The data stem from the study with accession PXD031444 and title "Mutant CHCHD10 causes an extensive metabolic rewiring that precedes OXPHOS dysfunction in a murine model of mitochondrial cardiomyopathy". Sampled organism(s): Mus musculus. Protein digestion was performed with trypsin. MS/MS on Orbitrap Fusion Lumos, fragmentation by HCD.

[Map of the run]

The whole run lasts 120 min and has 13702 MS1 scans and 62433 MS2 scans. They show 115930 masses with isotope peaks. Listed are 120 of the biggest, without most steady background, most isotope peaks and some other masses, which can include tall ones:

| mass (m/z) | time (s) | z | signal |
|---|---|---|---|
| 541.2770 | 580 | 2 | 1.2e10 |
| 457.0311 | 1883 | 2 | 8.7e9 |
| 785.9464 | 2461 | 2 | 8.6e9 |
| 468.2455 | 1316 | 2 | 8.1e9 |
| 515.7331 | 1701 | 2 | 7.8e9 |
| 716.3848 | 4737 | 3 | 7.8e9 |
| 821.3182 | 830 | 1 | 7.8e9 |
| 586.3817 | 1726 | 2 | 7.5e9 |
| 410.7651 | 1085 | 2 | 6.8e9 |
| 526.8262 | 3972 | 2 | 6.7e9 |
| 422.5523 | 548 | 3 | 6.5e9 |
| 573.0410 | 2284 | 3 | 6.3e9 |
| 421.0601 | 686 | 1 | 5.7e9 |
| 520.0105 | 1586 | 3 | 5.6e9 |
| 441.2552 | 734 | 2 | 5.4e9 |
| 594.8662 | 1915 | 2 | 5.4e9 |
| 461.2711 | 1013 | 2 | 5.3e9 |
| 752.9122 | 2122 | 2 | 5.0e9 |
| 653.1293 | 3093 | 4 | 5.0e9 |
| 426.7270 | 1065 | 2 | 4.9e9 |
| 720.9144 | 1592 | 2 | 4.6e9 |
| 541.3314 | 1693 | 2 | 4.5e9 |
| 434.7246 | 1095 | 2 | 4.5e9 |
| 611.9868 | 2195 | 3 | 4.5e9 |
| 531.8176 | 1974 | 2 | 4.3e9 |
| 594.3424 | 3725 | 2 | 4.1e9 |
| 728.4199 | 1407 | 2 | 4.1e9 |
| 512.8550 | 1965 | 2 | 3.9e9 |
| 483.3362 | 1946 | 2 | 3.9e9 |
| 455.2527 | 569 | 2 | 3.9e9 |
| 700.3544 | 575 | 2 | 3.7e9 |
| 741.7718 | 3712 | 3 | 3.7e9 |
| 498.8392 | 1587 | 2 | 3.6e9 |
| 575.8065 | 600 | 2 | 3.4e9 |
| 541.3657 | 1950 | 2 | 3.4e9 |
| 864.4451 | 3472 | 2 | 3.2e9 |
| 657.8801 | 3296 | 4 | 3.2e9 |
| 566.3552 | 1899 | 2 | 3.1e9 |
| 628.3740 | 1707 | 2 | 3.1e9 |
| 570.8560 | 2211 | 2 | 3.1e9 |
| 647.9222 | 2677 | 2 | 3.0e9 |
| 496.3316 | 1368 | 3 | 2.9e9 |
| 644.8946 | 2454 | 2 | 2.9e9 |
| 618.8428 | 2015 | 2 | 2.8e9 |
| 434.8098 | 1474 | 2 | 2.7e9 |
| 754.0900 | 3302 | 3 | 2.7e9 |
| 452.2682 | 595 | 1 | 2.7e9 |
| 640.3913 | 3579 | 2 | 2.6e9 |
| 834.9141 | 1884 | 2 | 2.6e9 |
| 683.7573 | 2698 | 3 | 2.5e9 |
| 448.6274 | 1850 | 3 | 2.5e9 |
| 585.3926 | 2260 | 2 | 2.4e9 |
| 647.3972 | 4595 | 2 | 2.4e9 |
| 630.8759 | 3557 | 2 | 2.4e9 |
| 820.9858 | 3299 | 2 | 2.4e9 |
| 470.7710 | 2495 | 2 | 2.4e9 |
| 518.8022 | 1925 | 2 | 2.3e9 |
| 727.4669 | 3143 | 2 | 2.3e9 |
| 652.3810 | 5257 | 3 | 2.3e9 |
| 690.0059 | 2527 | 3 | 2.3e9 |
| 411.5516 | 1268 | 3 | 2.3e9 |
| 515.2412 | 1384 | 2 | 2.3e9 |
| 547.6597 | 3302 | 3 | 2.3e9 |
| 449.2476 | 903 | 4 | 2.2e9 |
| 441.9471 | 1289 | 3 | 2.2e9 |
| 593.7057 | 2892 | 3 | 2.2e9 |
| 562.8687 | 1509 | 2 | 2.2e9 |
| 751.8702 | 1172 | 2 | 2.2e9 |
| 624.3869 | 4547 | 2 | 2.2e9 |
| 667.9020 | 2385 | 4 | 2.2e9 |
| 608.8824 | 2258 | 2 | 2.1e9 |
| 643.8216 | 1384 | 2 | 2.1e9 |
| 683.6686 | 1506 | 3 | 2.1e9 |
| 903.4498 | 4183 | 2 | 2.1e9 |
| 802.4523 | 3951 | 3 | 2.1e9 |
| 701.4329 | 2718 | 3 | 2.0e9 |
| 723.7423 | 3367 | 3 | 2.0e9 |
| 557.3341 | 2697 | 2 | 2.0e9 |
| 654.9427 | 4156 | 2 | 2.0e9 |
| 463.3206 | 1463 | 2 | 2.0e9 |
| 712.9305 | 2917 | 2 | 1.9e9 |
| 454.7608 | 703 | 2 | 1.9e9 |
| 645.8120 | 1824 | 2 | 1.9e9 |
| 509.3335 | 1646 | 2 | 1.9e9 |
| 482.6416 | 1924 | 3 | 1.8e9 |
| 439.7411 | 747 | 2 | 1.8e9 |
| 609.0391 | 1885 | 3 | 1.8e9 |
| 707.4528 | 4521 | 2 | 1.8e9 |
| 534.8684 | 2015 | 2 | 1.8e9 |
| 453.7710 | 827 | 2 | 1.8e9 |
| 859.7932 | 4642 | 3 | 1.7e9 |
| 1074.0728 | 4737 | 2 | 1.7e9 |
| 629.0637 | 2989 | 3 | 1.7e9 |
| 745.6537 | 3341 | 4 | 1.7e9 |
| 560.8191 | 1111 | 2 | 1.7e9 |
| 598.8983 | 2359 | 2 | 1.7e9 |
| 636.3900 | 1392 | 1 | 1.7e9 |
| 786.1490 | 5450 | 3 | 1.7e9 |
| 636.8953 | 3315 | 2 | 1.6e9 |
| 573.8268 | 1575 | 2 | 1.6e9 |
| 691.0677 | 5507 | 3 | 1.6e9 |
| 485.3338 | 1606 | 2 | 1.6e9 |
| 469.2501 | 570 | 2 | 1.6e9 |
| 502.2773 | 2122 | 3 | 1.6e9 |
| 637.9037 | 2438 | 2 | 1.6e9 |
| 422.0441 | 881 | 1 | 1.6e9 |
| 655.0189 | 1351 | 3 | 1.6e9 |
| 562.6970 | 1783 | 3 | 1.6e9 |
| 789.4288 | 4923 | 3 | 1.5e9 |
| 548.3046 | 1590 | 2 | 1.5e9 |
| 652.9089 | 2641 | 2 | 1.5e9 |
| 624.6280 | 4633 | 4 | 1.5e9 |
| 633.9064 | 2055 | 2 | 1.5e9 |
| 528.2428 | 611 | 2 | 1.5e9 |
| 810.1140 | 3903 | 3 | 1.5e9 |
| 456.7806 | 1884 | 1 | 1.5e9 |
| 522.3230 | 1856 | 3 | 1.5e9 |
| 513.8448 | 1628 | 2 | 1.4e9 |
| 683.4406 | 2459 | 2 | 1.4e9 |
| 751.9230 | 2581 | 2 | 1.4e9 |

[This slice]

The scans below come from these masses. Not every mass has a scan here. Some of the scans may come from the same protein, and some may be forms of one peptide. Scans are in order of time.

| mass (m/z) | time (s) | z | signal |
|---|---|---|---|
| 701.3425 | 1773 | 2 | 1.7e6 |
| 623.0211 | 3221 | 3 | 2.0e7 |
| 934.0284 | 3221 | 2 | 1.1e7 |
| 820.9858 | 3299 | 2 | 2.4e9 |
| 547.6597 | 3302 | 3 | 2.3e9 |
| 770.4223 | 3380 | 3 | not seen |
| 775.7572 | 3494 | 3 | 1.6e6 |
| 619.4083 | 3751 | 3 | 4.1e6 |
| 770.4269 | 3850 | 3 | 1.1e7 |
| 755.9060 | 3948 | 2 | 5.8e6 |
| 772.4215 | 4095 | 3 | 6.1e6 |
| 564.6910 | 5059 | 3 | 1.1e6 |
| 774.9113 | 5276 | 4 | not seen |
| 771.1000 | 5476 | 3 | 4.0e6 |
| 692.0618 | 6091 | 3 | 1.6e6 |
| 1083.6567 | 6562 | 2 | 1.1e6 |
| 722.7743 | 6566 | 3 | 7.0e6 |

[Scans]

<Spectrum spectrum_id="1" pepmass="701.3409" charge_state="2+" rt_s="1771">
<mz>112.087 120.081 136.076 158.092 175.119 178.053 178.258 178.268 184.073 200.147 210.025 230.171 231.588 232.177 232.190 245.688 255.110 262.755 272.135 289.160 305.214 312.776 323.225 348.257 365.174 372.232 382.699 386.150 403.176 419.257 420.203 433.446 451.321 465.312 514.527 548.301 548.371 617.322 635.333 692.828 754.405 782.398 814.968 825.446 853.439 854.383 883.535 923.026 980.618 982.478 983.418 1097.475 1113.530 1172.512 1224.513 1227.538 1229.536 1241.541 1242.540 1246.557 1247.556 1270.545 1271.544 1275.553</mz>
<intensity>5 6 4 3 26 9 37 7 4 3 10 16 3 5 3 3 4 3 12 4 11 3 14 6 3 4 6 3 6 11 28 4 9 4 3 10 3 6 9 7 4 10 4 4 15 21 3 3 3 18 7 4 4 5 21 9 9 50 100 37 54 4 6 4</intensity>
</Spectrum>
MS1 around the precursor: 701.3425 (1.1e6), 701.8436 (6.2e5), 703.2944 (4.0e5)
Assigned peaks: 175.119 is y1, 289.160 is y2, 420.203 is y3, 854.383 is y7, 983.418 is y8, 419.257 is b1, 548.301 is b2, 635.333 is b3, 782.398 is b4, 853.439 is b5, 982.478 is b6, 1113.530 is b7, 158.092 is y1-NH3, 272.135 is y2-NH3, 403.176 is y3-NH3, 617.322 is b3-H2O, 754.405 is a4, 825.446 is a5, 692.828 is precursor-NH3 2+, 112.087 is immonium R-NH3, 120.081 is immonium F, 305.214 is whole tag
Candidate: [+304.2071]-NESFAEMNR (confidence 0.99)
From: Cytochrome c oxidase subunit 4 isoform 1, mitochondrial (Cox4i1, P19783)

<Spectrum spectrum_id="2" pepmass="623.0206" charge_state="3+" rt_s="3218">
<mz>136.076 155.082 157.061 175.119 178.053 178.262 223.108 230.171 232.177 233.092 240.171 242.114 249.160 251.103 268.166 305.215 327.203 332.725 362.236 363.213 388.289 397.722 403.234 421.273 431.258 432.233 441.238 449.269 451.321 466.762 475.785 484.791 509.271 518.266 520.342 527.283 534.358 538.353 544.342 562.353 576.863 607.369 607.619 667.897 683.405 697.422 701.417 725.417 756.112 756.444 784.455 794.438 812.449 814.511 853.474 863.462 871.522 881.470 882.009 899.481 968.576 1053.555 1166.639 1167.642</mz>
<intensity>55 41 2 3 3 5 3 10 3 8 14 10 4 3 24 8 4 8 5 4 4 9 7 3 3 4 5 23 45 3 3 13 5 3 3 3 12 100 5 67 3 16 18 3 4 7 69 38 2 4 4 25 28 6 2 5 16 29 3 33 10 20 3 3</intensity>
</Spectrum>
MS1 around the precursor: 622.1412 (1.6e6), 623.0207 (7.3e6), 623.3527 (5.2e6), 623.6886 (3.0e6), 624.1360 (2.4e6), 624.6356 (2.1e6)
Assigned peaks: 451.321 is y1, 538.353 is y2, 701.417 is y3, 871.522 is y5, 968.576 is y6, 484.791 is y6 2+, 362.236 is b1, 449.269 is b2, 562.353 is b3, 725.417 is b4, 812.449 is b5, 899.481 is b6, 1053.555 is b8, 1166.639 is b9, 520.342 is y2-H2O, 683.405 is y3-H2O, 475.785 is y6-H2O 2+, 431.258 is b2-H2O, 544.342 is b3-H2O, 794.438 is b5-H2O, 881.470 is b6-H2O, 421.273 is a2, 534.358 is a3, 697.422 is a4, 784.455 is a5, 155.082 is internal PG, 223.108 is internal YS-CO, 233.092 is internal YS-H2O, 242.114 is internal SPG, 251.103 is internal YS, 268.166 is internal PGL, 136.076 is immonium Y, 305.215 is whole tag, 1167.642 is b9 13C
Candidate: [+304.2071]-GSIYSSPGLYSK[+304.2071] (confidence 0.99)
From: Fermitin family homolog 2 (Fermt2, Q8CIB5)

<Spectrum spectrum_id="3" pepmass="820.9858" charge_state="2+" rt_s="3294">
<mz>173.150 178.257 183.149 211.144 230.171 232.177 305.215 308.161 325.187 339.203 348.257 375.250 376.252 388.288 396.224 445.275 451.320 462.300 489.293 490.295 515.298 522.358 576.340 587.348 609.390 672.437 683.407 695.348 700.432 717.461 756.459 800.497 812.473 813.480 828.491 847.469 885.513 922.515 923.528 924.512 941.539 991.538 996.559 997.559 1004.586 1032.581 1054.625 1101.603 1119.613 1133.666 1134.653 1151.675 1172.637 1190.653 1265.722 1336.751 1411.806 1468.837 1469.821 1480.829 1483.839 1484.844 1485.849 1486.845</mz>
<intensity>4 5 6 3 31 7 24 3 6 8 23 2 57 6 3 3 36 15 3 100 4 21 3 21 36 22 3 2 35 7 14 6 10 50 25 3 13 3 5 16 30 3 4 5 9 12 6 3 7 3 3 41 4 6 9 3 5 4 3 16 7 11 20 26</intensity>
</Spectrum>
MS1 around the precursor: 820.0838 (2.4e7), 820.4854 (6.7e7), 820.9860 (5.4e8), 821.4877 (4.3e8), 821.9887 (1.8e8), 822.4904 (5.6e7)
Assigned peaks: 451.320 is y1, 522.358 is y2, 609.390 is y3, 756.459 is y4, 813.480 is y5, 941.539 is y6, 1054.625 is y7, 1151.675 is y8, 576.340 is y8 2+, 1265.722 is y9, 376.252 is b1, 490.295 is b2, 587.348 is b3, 700.432 is b4, 828.491 is b5, 885.513 is b6, 1032.581 is b7, 1119.613 is b8, 1190.653 is b9, 923.528 is y6-H2O, 924.512 is y6-NH3, 1133.666 is y8-H2O, 1134.653 is y8-NH3, 683.407 is b4-NH3, 1101.603 is b8-H2O, 1172.637 is b9-H2O, 348.257 is a1, 462.300 is a2, 672.437 is a4, 800.497 is a5, 1004.586 is a7, 812.473 is precursor-NH3 2+, 183.149 is internal PI-CO, 211.144 is internal PI, 325.187 is internal NPI, 339.203 is internal PIQ, 396.224 is internal PIQG, 305.215 is whole tag
Candidate: [+304.2071]-ANPIQGFSAK[+304.2071] (confidence 0.99)
From: Cytochrome c oxidase subunit 4 isoform 1, mitochondrial (Cox4i1, P19783)

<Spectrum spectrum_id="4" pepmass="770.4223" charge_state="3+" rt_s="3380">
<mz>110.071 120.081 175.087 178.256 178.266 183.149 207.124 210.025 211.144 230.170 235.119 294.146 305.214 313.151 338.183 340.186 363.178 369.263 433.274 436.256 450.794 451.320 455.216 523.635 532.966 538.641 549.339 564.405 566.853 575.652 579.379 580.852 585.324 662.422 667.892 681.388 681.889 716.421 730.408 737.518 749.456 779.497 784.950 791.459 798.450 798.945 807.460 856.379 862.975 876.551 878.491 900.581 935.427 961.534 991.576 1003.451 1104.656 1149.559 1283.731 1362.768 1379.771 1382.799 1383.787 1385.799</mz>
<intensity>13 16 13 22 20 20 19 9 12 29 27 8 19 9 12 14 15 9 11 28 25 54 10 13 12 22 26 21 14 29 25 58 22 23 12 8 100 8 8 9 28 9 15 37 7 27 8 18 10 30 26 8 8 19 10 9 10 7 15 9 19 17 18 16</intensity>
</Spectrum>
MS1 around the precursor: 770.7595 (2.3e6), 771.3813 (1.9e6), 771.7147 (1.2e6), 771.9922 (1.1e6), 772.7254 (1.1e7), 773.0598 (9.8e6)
Assigned peaks: 585.324 is y5, 737.518 is b1, 369.263 is b1 2+, 900.581 is b2, 450.794 is b2 2+, 580.852 is b4 2+, 1362.768 is b5, 681.889 is b5 2+, 798.945 is b7 2+, 862.975 is b8 2+, 340.186 is internal PIE, 363.178 is internal PHQ, 110.071 is immonium H, 305.214 is whole tag
Candidate: [+304.2071]-K[+304.2071]YPYW[+15.9949]PHQPIENL (confidence 0.90)
From: ATP synthase peripheral stalk subunit d, mitochondrial (Atp5pd, Q9DCX2)

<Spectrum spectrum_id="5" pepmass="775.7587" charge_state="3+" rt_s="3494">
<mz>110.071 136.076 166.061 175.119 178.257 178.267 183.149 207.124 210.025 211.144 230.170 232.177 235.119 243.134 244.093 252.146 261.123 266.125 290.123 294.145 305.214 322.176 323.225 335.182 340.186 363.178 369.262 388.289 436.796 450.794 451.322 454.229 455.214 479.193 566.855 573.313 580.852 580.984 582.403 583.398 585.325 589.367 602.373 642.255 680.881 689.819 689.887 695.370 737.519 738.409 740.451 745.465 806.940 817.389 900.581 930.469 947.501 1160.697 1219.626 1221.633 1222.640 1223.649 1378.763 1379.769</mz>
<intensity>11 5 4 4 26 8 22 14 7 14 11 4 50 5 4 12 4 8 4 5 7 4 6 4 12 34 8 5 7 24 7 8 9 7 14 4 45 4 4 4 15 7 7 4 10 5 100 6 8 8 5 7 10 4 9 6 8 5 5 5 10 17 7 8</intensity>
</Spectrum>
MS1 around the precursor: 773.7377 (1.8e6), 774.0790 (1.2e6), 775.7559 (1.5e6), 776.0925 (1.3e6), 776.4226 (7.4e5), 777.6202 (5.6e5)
Relative to scan 4, this peptide measures about 16.01 Da heavier. Shared peaks include scan 4's b1, b1 2+, b2, b2 2+, b4 2+ and y5. Shifted by that mass, divided by the ion's charge: scan 4's b5 to 1378.763, b5 2+ to 689.887, b7 2+ to 806.940.
Assigned peaks: 585.325 is y5, 947.501 is y8, 737.519 is b1, 369.262 is b1 2+, 900.581 is b2, 450.794 is b2 2+, 1160.697 is b4, 580.852 is b4 2+, 1378.763 is b5, 689.887 is b5 2+, 738.409 is b6 2+, 806.940 is b7 2+, 695.370 is y6-H2O, 930.469 is y8-NH3, 680.881 is b5-H2O 2+, 322.176 is internal PIE-H2O, 340.186 is internal PIE, 363.178 is internal PHQ, 454.229 is internal PIEN, 479.193 is internal PYW[+31.9898], 573.313 is internal PHQPI, 642.255 is internal YPYW[+31.9898], 110.071 is immonium H, 136.076 is immonium Y, 305.214 is whole tag, 1379.769 is b5 13C
Candidate: [+304.2071]-K[+304.2071]YPYW[+31.9898]PHQPIENL (confidence 0.90)
From: ATP synthase peripheral stalk subunit d, mitochondrial (Atp5pd, Q9DCX2)

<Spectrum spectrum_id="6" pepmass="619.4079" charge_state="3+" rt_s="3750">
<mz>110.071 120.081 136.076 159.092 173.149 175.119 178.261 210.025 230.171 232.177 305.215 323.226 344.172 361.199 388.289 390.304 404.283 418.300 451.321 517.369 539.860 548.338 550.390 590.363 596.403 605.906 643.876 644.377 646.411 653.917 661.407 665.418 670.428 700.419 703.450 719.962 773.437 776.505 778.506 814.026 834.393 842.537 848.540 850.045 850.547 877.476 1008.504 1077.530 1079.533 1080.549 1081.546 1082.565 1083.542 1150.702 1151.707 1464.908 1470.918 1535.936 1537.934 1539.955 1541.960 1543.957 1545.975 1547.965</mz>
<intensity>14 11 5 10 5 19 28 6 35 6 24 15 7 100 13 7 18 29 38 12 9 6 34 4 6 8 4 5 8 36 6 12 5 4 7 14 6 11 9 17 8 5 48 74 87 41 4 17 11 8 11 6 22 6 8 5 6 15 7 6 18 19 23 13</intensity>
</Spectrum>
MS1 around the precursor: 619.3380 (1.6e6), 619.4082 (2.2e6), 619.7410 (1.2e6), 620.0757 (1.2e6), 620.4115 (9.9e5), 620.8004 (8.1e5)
Assigned peaks: 451.321 is y1, 550.390 is y2, 665.418 is y3, 778.506 is y4, 605.906 is y5 2+, 670.428 is y6 2+, 719.962 is y7 2+, 418.300 is b1, 517.369 is b2, 646.411 is b3, 539.860 is b4 2+, 596.403 is b5 2+, 653.917 is b6 2+, 703.450 is b7 2+, 390.304 is a1, 305.215 is whole tag
Candidate: [+304.2071]-LVEK[+304.2071]LDVK[+304.2071] (confidence 0.99)
From: Fermitin family homolog 2 (Fermt2, Q8CIB5)

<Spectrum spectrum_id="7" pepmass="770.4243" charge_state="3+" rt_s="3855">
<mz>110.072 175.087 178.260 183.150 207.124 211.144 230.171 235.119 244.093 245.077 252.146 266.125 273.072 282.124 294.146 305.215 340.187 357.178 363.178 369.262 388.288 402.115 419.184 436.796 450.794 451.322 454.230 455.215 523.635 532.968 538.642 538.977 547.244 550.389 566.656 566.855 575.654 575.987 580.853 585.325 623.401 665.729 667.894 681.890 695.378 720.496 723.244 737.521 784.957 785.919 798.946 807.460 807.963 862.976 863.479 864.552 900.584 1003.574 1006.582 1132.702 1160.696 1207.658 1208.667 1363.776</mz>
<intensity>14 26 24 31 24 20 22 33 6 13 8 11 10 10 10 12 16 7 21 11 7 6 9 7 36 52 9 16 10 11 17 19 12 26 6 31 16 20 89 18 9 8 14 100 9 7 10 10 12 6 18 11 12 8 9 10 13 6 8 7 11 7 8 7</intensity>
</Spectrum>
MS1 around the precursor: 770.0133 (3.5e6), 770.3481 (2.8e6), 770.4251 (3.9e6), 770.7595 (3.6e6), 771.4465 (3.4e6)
The same precursor as scan 4, but 8 min later. Shared peaks include that scan's b1 2+, b2, b2 2+, b4 2+, b5 2+, b7 2+, b8 2+ and y5.
Assigned peaks: 585.325 is y5, 737.521 is b1, 369.262 is b1 2+, 900.584 is b2, 450.794 is b2 2+, 1160.696 is b4, 580.853 is b4 2+, 681.890 is b5 2+, 798.946 is b7 2+, 862.976 is b8 2+, 357.178 is y3-H2O, 695.378 is y6-H2O, 1132.702 is a4, 340.187 is internal PIE, 363.178 is internal PHQ, 454.230 is internal PIEN, 110.072 is immonium H, 305.215 is whole tag, 863.479 is b8 2+ 13C
Candidate: [+304.2071]-K[+304.2071]YPYW[+15.9949]PHQPIENL (confidence 0.90)
From: ATP synthase peripheral stalk subunit d, mitochondrial (Atp5pd, Q9DCX2)

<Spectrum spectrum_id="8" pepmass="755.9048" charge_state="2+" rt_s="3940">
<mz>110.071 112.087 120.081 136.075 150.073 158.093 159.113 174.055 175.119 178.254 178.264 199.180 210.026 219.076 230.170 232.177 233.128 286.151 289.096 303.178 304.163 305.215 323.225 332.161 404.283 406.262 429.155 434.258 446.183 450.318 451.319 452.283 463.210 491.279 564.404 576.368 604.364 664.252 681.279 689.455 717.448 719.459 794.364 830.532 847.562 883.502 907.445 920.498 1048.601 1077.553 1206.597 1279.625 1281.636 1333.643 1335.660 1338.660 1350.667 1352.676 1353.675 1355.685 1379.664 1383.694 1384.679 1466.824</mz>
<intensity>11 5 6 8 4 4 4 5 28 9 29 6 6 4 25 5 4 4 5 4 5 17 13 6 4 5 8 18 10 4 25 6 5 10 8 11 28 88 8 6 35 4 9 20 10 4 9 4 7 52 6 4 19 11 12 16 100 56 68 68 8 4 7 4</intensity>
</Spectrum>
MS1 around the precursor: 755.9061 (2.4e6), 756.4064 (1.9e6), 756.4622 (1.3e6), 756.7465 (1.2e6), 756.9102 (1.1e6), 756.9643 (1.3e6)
Assigned peaks: none
Candidate: unassigned

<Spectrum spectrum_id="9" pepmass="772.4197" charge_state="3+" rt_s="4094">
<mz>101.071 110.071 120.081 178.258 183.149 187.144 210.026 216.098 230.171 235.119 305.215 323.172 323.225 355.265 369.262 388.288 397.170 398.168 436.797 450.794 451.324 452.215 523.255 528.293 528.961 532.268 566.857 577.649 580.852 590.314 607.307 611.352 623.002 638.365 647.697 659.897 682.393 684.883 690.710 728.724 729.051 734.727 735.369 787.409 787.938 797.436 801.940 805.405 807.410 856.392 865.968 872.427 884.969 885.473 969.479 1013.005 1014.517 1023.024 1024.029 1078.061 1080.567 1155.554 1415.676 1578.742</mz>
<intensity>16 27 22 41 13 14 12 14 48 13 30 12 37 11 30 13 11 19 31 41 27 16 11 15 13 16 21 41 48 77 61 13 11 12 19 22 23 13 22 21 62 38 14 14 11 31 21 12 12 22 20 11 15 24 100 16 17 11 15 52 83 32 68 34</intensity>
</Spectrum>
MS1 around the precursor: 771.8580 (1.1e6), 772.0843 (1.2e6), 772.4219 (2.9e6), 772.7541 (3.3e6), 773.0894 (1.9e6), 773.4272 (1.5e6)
Compared with scan 7, the neutral mass is about 5.99 Da heavier. Recurring here: scan 7's b1 2+, b2 2+ and b4 2+.
Assigned peaks: 397.170 is y3, 607.307 is y5, 735.369 is y6, 872.427 is y7, 969.479 is y8, 1155.554 is y9, 1415.676 is y11, 1578.742 is y12, 369.262 is b1 2+, 450.794 is b2 2+, 580.852 is b4 2+, 101.071 is immonium Q, 110.071 is immonium H, 305.215 is whole tag
Candidate: [+304.2071]-K[+304.2071]YPYWPHQPIENL, carrying a sodium ion in place of a proton (+21.982 Da) at an undetermined site (confidence 0.90)
From: ATP synthase peripheral stalk subunit d, mitochondrial (Atp5pd, Q9DCX2)

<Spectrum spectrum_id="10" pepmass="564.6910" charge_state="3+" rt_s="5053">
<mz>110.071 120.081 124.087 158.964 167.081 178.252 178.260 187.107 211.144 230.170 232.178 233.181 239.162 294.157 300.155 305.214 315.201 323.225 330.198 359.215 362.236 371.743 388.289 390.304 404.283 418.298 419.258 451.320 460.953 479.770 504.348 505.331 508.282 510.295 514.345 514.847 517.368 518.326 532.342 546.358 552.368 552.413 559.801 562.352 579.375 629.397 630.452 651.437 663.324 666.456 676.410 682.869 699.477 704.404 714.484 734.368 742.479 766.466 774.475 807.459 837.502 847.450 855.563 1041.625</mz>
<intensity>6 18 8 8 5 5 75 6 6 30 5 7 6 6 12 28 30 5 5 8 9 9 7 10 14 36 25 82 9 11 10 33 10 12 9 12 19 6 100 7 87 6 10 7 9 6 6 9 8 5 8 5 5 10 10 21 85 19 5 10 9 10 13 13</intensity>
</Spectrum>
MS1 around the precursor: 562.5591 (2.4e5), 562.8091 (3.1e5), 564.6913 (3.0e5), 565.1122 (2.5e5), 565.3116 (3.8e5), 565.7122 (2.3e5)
Assigned peaks: 451.320 is y1, 837.502 is y5, 419.258 is y5 2+, 404.283 is b1, 532.342 is b2, 629.397 is b3, 742.479 is b4, 855.563 is b5, 504.348 is a2, 714.484 is a4, 305.214 is whole tag
Candidate: [+304.2071]-VQPLLISADK[+304.2071] (confidence 0.99)
From: PHD finger protein 21B (Phf21b, Q8C966)

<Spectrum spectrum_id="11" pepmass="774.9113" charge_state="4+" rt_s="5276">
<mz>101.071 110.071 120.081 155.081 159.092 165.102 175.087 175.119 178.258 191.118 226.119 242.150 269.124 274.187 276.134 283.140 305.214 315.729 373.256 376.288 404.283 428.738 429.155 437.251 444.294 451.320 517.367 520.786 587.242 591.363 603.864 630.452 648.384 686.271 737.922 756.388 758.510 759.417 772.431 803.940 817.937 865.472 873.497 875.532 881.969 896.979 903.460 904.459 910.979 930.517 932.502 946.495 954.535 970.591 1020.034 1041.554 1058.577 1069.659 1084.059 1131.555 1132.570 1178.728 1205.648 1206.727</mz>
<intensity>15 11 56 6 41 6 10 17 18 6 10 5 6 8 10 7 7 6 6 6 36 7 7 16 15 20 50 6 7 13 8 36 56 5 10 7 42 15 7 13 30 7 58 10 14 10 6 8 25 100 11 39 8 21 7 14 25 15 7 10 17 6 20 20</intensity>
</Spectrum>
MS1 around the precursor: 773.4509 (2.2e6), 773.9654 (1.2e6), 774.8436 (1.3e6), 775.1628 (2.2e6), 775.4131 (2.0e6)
Assigned peaks: 175.119 is y1, 274.187 is y2, 373.256 is y3, 444.294 is y4, 591.363 is y5, 648.384 is y6, 873.497 is y8, 437.251 is y8 2+, 930.517 is y9, 1058.577 is y10, 1205.648 is y11, 404.283 is b1, 517.367 is b2, 630.452 is b3, 758.510 is b4, 970.591 is b6, 1069.659 is b7, 1206.727 is b8, 603.864 is b8 2+, 737.922 is b11 2+, 817.937 is b12 2+, 910.979 is b13 2+, 946.495 is b14 2+, 1020.034 is b15 2+, 1084.059 is b16 2+, 759.417 is y7-NH3, 428.738 is y8-NH3 2+, 1041.554 is y10-NH3, 376.288 is a1, 1178.728 is a8, 155.081 is internal PG, 226.119 is internal QP, 242.150 is internal LQ, 269.124 is internal PGN, 276.134 is internal FQ, 283.140 is internal QGP, 429.155 is internal PGNC[+57.0215], 686.271 is internal PGNC[+57.0215]WA, 101.071 is immonium Q, 110.071 is immonium H, 120.081 is immonium F, 159.092 is immonium W, 305.214 is whole tag
Candidate: [+304.2071]-VILQPDVHPGNC[+57.0215]WAFQGPQGFAVVR (confidence 0.99)
From: SUN domain-containing protein 2 (Sun2, Q8BJS4)

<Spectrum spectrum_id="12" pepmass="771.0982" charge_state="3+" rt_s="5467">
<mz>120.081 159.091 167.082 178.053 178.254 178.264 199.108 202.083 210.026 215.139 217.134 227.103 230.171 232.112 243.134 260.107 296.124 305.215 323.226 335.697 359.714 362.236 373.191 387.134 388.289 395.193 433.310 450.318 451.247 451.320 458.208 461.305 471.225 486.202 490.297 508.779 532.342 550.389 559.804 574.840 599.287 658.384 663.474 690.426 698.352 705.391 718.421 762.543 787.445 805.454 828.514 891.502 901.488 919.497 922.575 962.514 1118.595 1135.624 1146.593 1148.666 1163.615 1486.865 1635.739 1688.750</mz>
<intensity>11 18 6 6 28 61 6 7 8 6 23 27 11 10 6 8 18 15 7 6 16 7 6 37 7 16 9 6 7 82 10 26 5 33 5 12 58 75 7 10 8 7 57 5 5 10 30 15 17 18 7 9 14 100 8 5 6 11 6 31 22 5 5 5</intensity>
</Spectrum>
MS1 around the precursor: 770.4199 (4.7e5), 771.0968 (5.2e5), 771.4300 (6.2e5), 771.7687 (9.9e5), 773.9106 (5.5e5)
Assigned peaks: 451.320 is y1, 550.389 is y2, 663.474 is y3, 762.543 is y4, 922.575 is y5, 1148.666 is y7, 574.840 is y7 2+, 362.236 is b1, 461.305 is b2, 532.342 is b3, 718.421 is b4, 805.454 is b5, 919.497 is b6, 1163.615 is b8, 787.445 is b5-H2O, 901.488 is b6-H2O, 1146.593 is b8-NH3, 433.310 is a2, 690.426 is a4, 891.502 is a6, 1135.624 is a8, 199.108 is internal PE-CO, 202.083 is internal SN, 227.103 is internal PE, 232.112 is internal C[+57.0215]V-CO, 260.107 is internal C[+57.0215]V, 373.191 is internal C[+57.0215]VI, 387.134 is internal PEC[+57.0215], 471.225 is internal PFPE, 486.202 is internal PEC[+57.0215]V, 599.287 is internal PEC[+57.0215]VI, 698.352 is internal PEC[+57.0215]VIV, 120.081 is immonium F, 159.091 is immonium W, 305.215 is whole tag
Candidate: [+304.2071]-GVAWSNPFPEC[+57.0215]VIVK[+304.2071] (confidence 0.99)
From: C4b-binding protein (C4bpa, P08607)

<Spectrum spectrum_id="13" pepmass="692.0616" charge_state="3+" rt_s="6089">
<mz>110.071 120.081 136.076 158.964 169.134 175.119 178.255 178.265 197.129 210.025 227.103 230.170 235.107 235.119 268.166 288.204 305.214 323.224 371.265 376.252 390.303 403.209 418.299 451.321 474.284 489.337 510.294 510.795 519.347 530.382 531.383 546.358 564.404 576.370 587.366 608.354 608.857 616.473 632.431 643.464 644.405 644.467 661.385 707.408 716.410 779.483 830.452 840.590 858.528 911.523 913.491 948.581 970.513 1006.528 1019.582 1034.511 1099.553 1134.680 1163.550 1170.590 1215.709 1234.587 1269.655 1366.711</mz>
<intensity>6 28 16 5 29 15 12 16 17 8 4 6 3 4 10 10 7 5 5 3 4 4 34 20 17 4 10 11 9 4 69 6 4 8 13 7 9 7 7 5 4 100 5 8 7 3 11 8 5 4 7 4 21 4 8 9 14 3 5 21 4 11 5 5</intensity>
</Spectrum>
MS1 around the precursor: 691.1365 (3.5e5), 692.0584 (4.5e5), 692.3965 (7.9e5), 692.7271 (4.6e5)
Assigned peaks: 175.119 is y1, 288.204 is y2, 474.284 is y3, 587.366 is y4, 716.410 is y5, 830.452 is y6, 1034.511 is y8, 1163.550 is y9, 1234.587 is y10, 418.299 is b1, 531.383 is b2, 644.467 is b3, 840.590 is b5, 913.491 is y7-CH4SO, 970.513 is y8-CH4SO, 1099.553 is y9-CH4SO, 1170.590 is y10-CH4SO, 1269.655 is y11-CH4SO, 1366.711 is y12-CH4SO, 390.303 is a1, 616.473 is a3, 169.134 is internal PV-CO, 197.129 is internal PV, 268.166 is internal PVA, 305.214 is whole tag
Candidate: [+304.2071]-LLIPVAEGM[+15.9949]NEIWLR (confidence 0.99)
From: Fermitin family homolog 2 (Fermt2, Q8CIB5)

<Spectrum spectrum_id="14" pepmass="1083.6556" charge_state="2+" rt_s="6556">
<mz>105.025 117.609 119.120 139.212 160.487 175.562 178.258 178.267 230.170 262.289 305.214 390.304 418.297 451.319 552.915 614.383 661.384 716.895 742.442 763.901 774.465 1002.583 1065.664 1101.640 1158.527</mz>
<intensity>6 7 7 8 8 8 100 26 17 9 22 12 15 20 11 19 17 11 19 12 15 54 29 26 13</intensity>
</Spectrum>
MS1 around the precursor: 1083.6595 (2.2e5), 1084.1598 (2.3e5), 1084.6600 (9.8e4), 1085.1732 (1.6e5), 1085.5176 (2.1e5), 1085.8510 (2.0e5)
Assigned peaks: 451.319 is y1, 614.383 is y2, 742.442 is y3, 1065.664 is y6, 418.297 is b1, 661.384 is b3, 774.465 is b4, 1002.583 is b6, 1101.640 is b7, 390.304 is a1, 305.214 is whole tag
Candidate: [+304.2071]-LENLIDVPLIQYK[+304.2071] (confidence 0.99)
From: Transcription elongation factor, mitochondrial (Tefm, Q5SSK3)

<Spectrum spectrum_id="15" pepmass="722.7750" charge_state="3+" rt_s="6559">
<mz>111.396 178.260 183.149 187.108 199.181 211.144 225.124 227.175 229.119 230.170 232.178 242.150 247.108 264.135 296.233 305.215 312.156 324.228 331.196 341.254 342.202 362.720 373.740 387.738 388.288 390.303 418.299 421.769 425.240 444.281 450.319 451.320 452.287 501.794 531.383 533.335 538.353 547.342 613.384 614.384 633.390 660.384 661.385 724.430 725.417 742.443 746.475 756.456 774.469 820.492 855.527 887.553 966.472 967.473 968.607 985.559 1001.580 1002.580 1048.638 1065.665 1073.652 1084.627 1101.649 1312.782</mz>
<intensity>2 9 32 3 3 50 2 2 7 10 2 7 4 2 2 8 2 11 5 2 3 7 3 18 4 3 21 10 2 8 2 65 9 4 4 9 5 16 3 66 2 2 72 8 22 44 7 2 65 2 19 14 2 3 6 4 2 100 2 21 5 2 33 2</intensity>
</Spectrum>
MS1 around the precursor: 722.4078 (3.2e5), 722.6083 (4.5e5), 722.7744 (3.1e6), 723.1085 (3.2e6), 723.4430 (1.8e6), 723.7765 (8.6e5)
The same neutral mass as scan 14, at another charge and at about the same time. Recurring here: scan 14's b3, b4, b6, b7, y1, y2, y3 and y6.
Assigned peaks: 451.320 is y1, 614.384 is y2, 742.443 is y3, 855.527 is y4, 968.607 is y5, 1065.665 is y6, 533.335 is y6 2+, 418.299 is b1, 547.342 is b2, 661.385 is b3, 774.469 is b4, 887.553 is b5, 1002.580 is b6, 1101.649 is b7, 724.430 is y3-H2O, 725.417 is y3-NH3, 1048.638 is y6-NH3, 756.456 is b4-H2O, 985.559 is b6-NH3, 1084.627 is b7-NH3, 390.303 is a1, 633.390 is a3, 746.475 is a4, 1073.652 is a7, 183.149 is internal PL-CO, 199.181 is internal LI-CO, 211.144 is internal PL, 227.175 is internal LI, 229.119 is internal ID, 242.150 is internal IQ, 312.156 is internal DVP, 324.228 is internal PLI, 342.202 is internal LID, 425.240 is internal IDVP, 452.287 is internal PLIQ, 305.215 is whole tag
Candidate: [+304.2071]-LENLIDVPLIQYK[+304.2071] (confidence 0.99)
From: Transcription elongation factor, mitochondrial (Tefm, Q5SSK3)

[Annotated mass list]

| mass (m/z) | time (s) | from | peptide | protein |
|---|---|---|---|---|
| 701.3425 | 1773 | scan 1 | [+304.2071]-NESFAEMNR | Cox4i1 |
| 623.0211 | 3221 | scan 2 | [+304.2071]-GSIYSSPGLYSK[+304.2071] | Fermt2 |
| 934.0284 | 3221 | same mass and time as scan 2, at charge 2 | [+304.2071]-GSIYSSPGLYSK[+304.2071] | Fermt2 |
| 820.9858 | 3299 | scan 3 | [+304.2071]-ANPIQGFSAK[+304.2071] | Cox4i1 |
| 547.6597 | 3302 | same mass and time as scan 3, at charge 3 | [+304.2071]-ANPIQGFSAK[+304.2071] | Cox4i1 |
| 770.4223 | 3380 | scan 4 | [+304.2071]-K[+304.2071]YPYW[+15.9949]PHQPIENL | Atp5pd |
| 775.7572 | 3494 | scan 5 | [+304.2071]-K[+304.2071]YPYW[+31.9898]PHQPIENL | Atp5pd |
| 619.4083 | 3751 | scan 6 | [+304.2071]-LVEK[+304.2071]LDVK[+304.2071] | Fermt2 |
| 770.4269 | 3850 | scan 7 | [+304.2071]-K[+304.2071]YPYW[+15.9949]PHQPIENL | Atp5pd |
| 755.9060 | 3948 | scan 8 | unknown | - |
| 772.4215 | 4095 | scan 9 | [+304.2071]-K[+304.2071]YPYWPHQPIENL plus a sodium ion in place of a proton (+21.982 Da), site not determined | Atp5pd |
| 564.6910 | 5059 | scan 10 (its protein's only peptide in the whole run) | [+304.2071]-VQPLLISADK[+304.2071] | Phf21b (rests on one peptide) |
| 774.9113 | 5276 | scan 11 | [+304.2071]-VILQPDVHPGNC[+57.0215]WAFQGPQGFAVVR | Sun2 |
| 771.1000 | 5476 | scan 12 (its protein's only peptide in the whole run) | [+304.2071]-GVAWSNPFPEC[+57.0215]VIVK[+304.2071] | C4bpa (rests on one peptide) |
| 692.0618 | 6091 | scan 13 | [+304.2071]-LLIPVAEGM[+15.9949]NEIWLR | Fermt2 |
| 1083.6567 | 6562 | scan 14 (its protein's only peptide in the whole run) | [+304.2071]-LENLIDVPLIQYK[+304.2071] | Tefm (rests on one peptide) |
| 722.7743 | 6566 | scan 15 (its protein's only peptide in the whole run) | [+304.2071]-LENLIDVPLIQYK[+304.2071] | Tefm (rests on one peptide) |

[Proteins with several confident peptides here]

- Scans 1 and 3: 2 peptides of Cytochrome c oxidase subunit 4 isoform 1, mitochondrial (Cox4i1, P19783). These scans cover residues 87-95 and 150-159 of its 169 residues.
- Scans 2, 6 and 13: 3 peptides of Fermitin family homolog 2 (Fermt2, Q8CIB5). These scans cover residues 48-55, 176-187 and 443-457 of its 680 residues.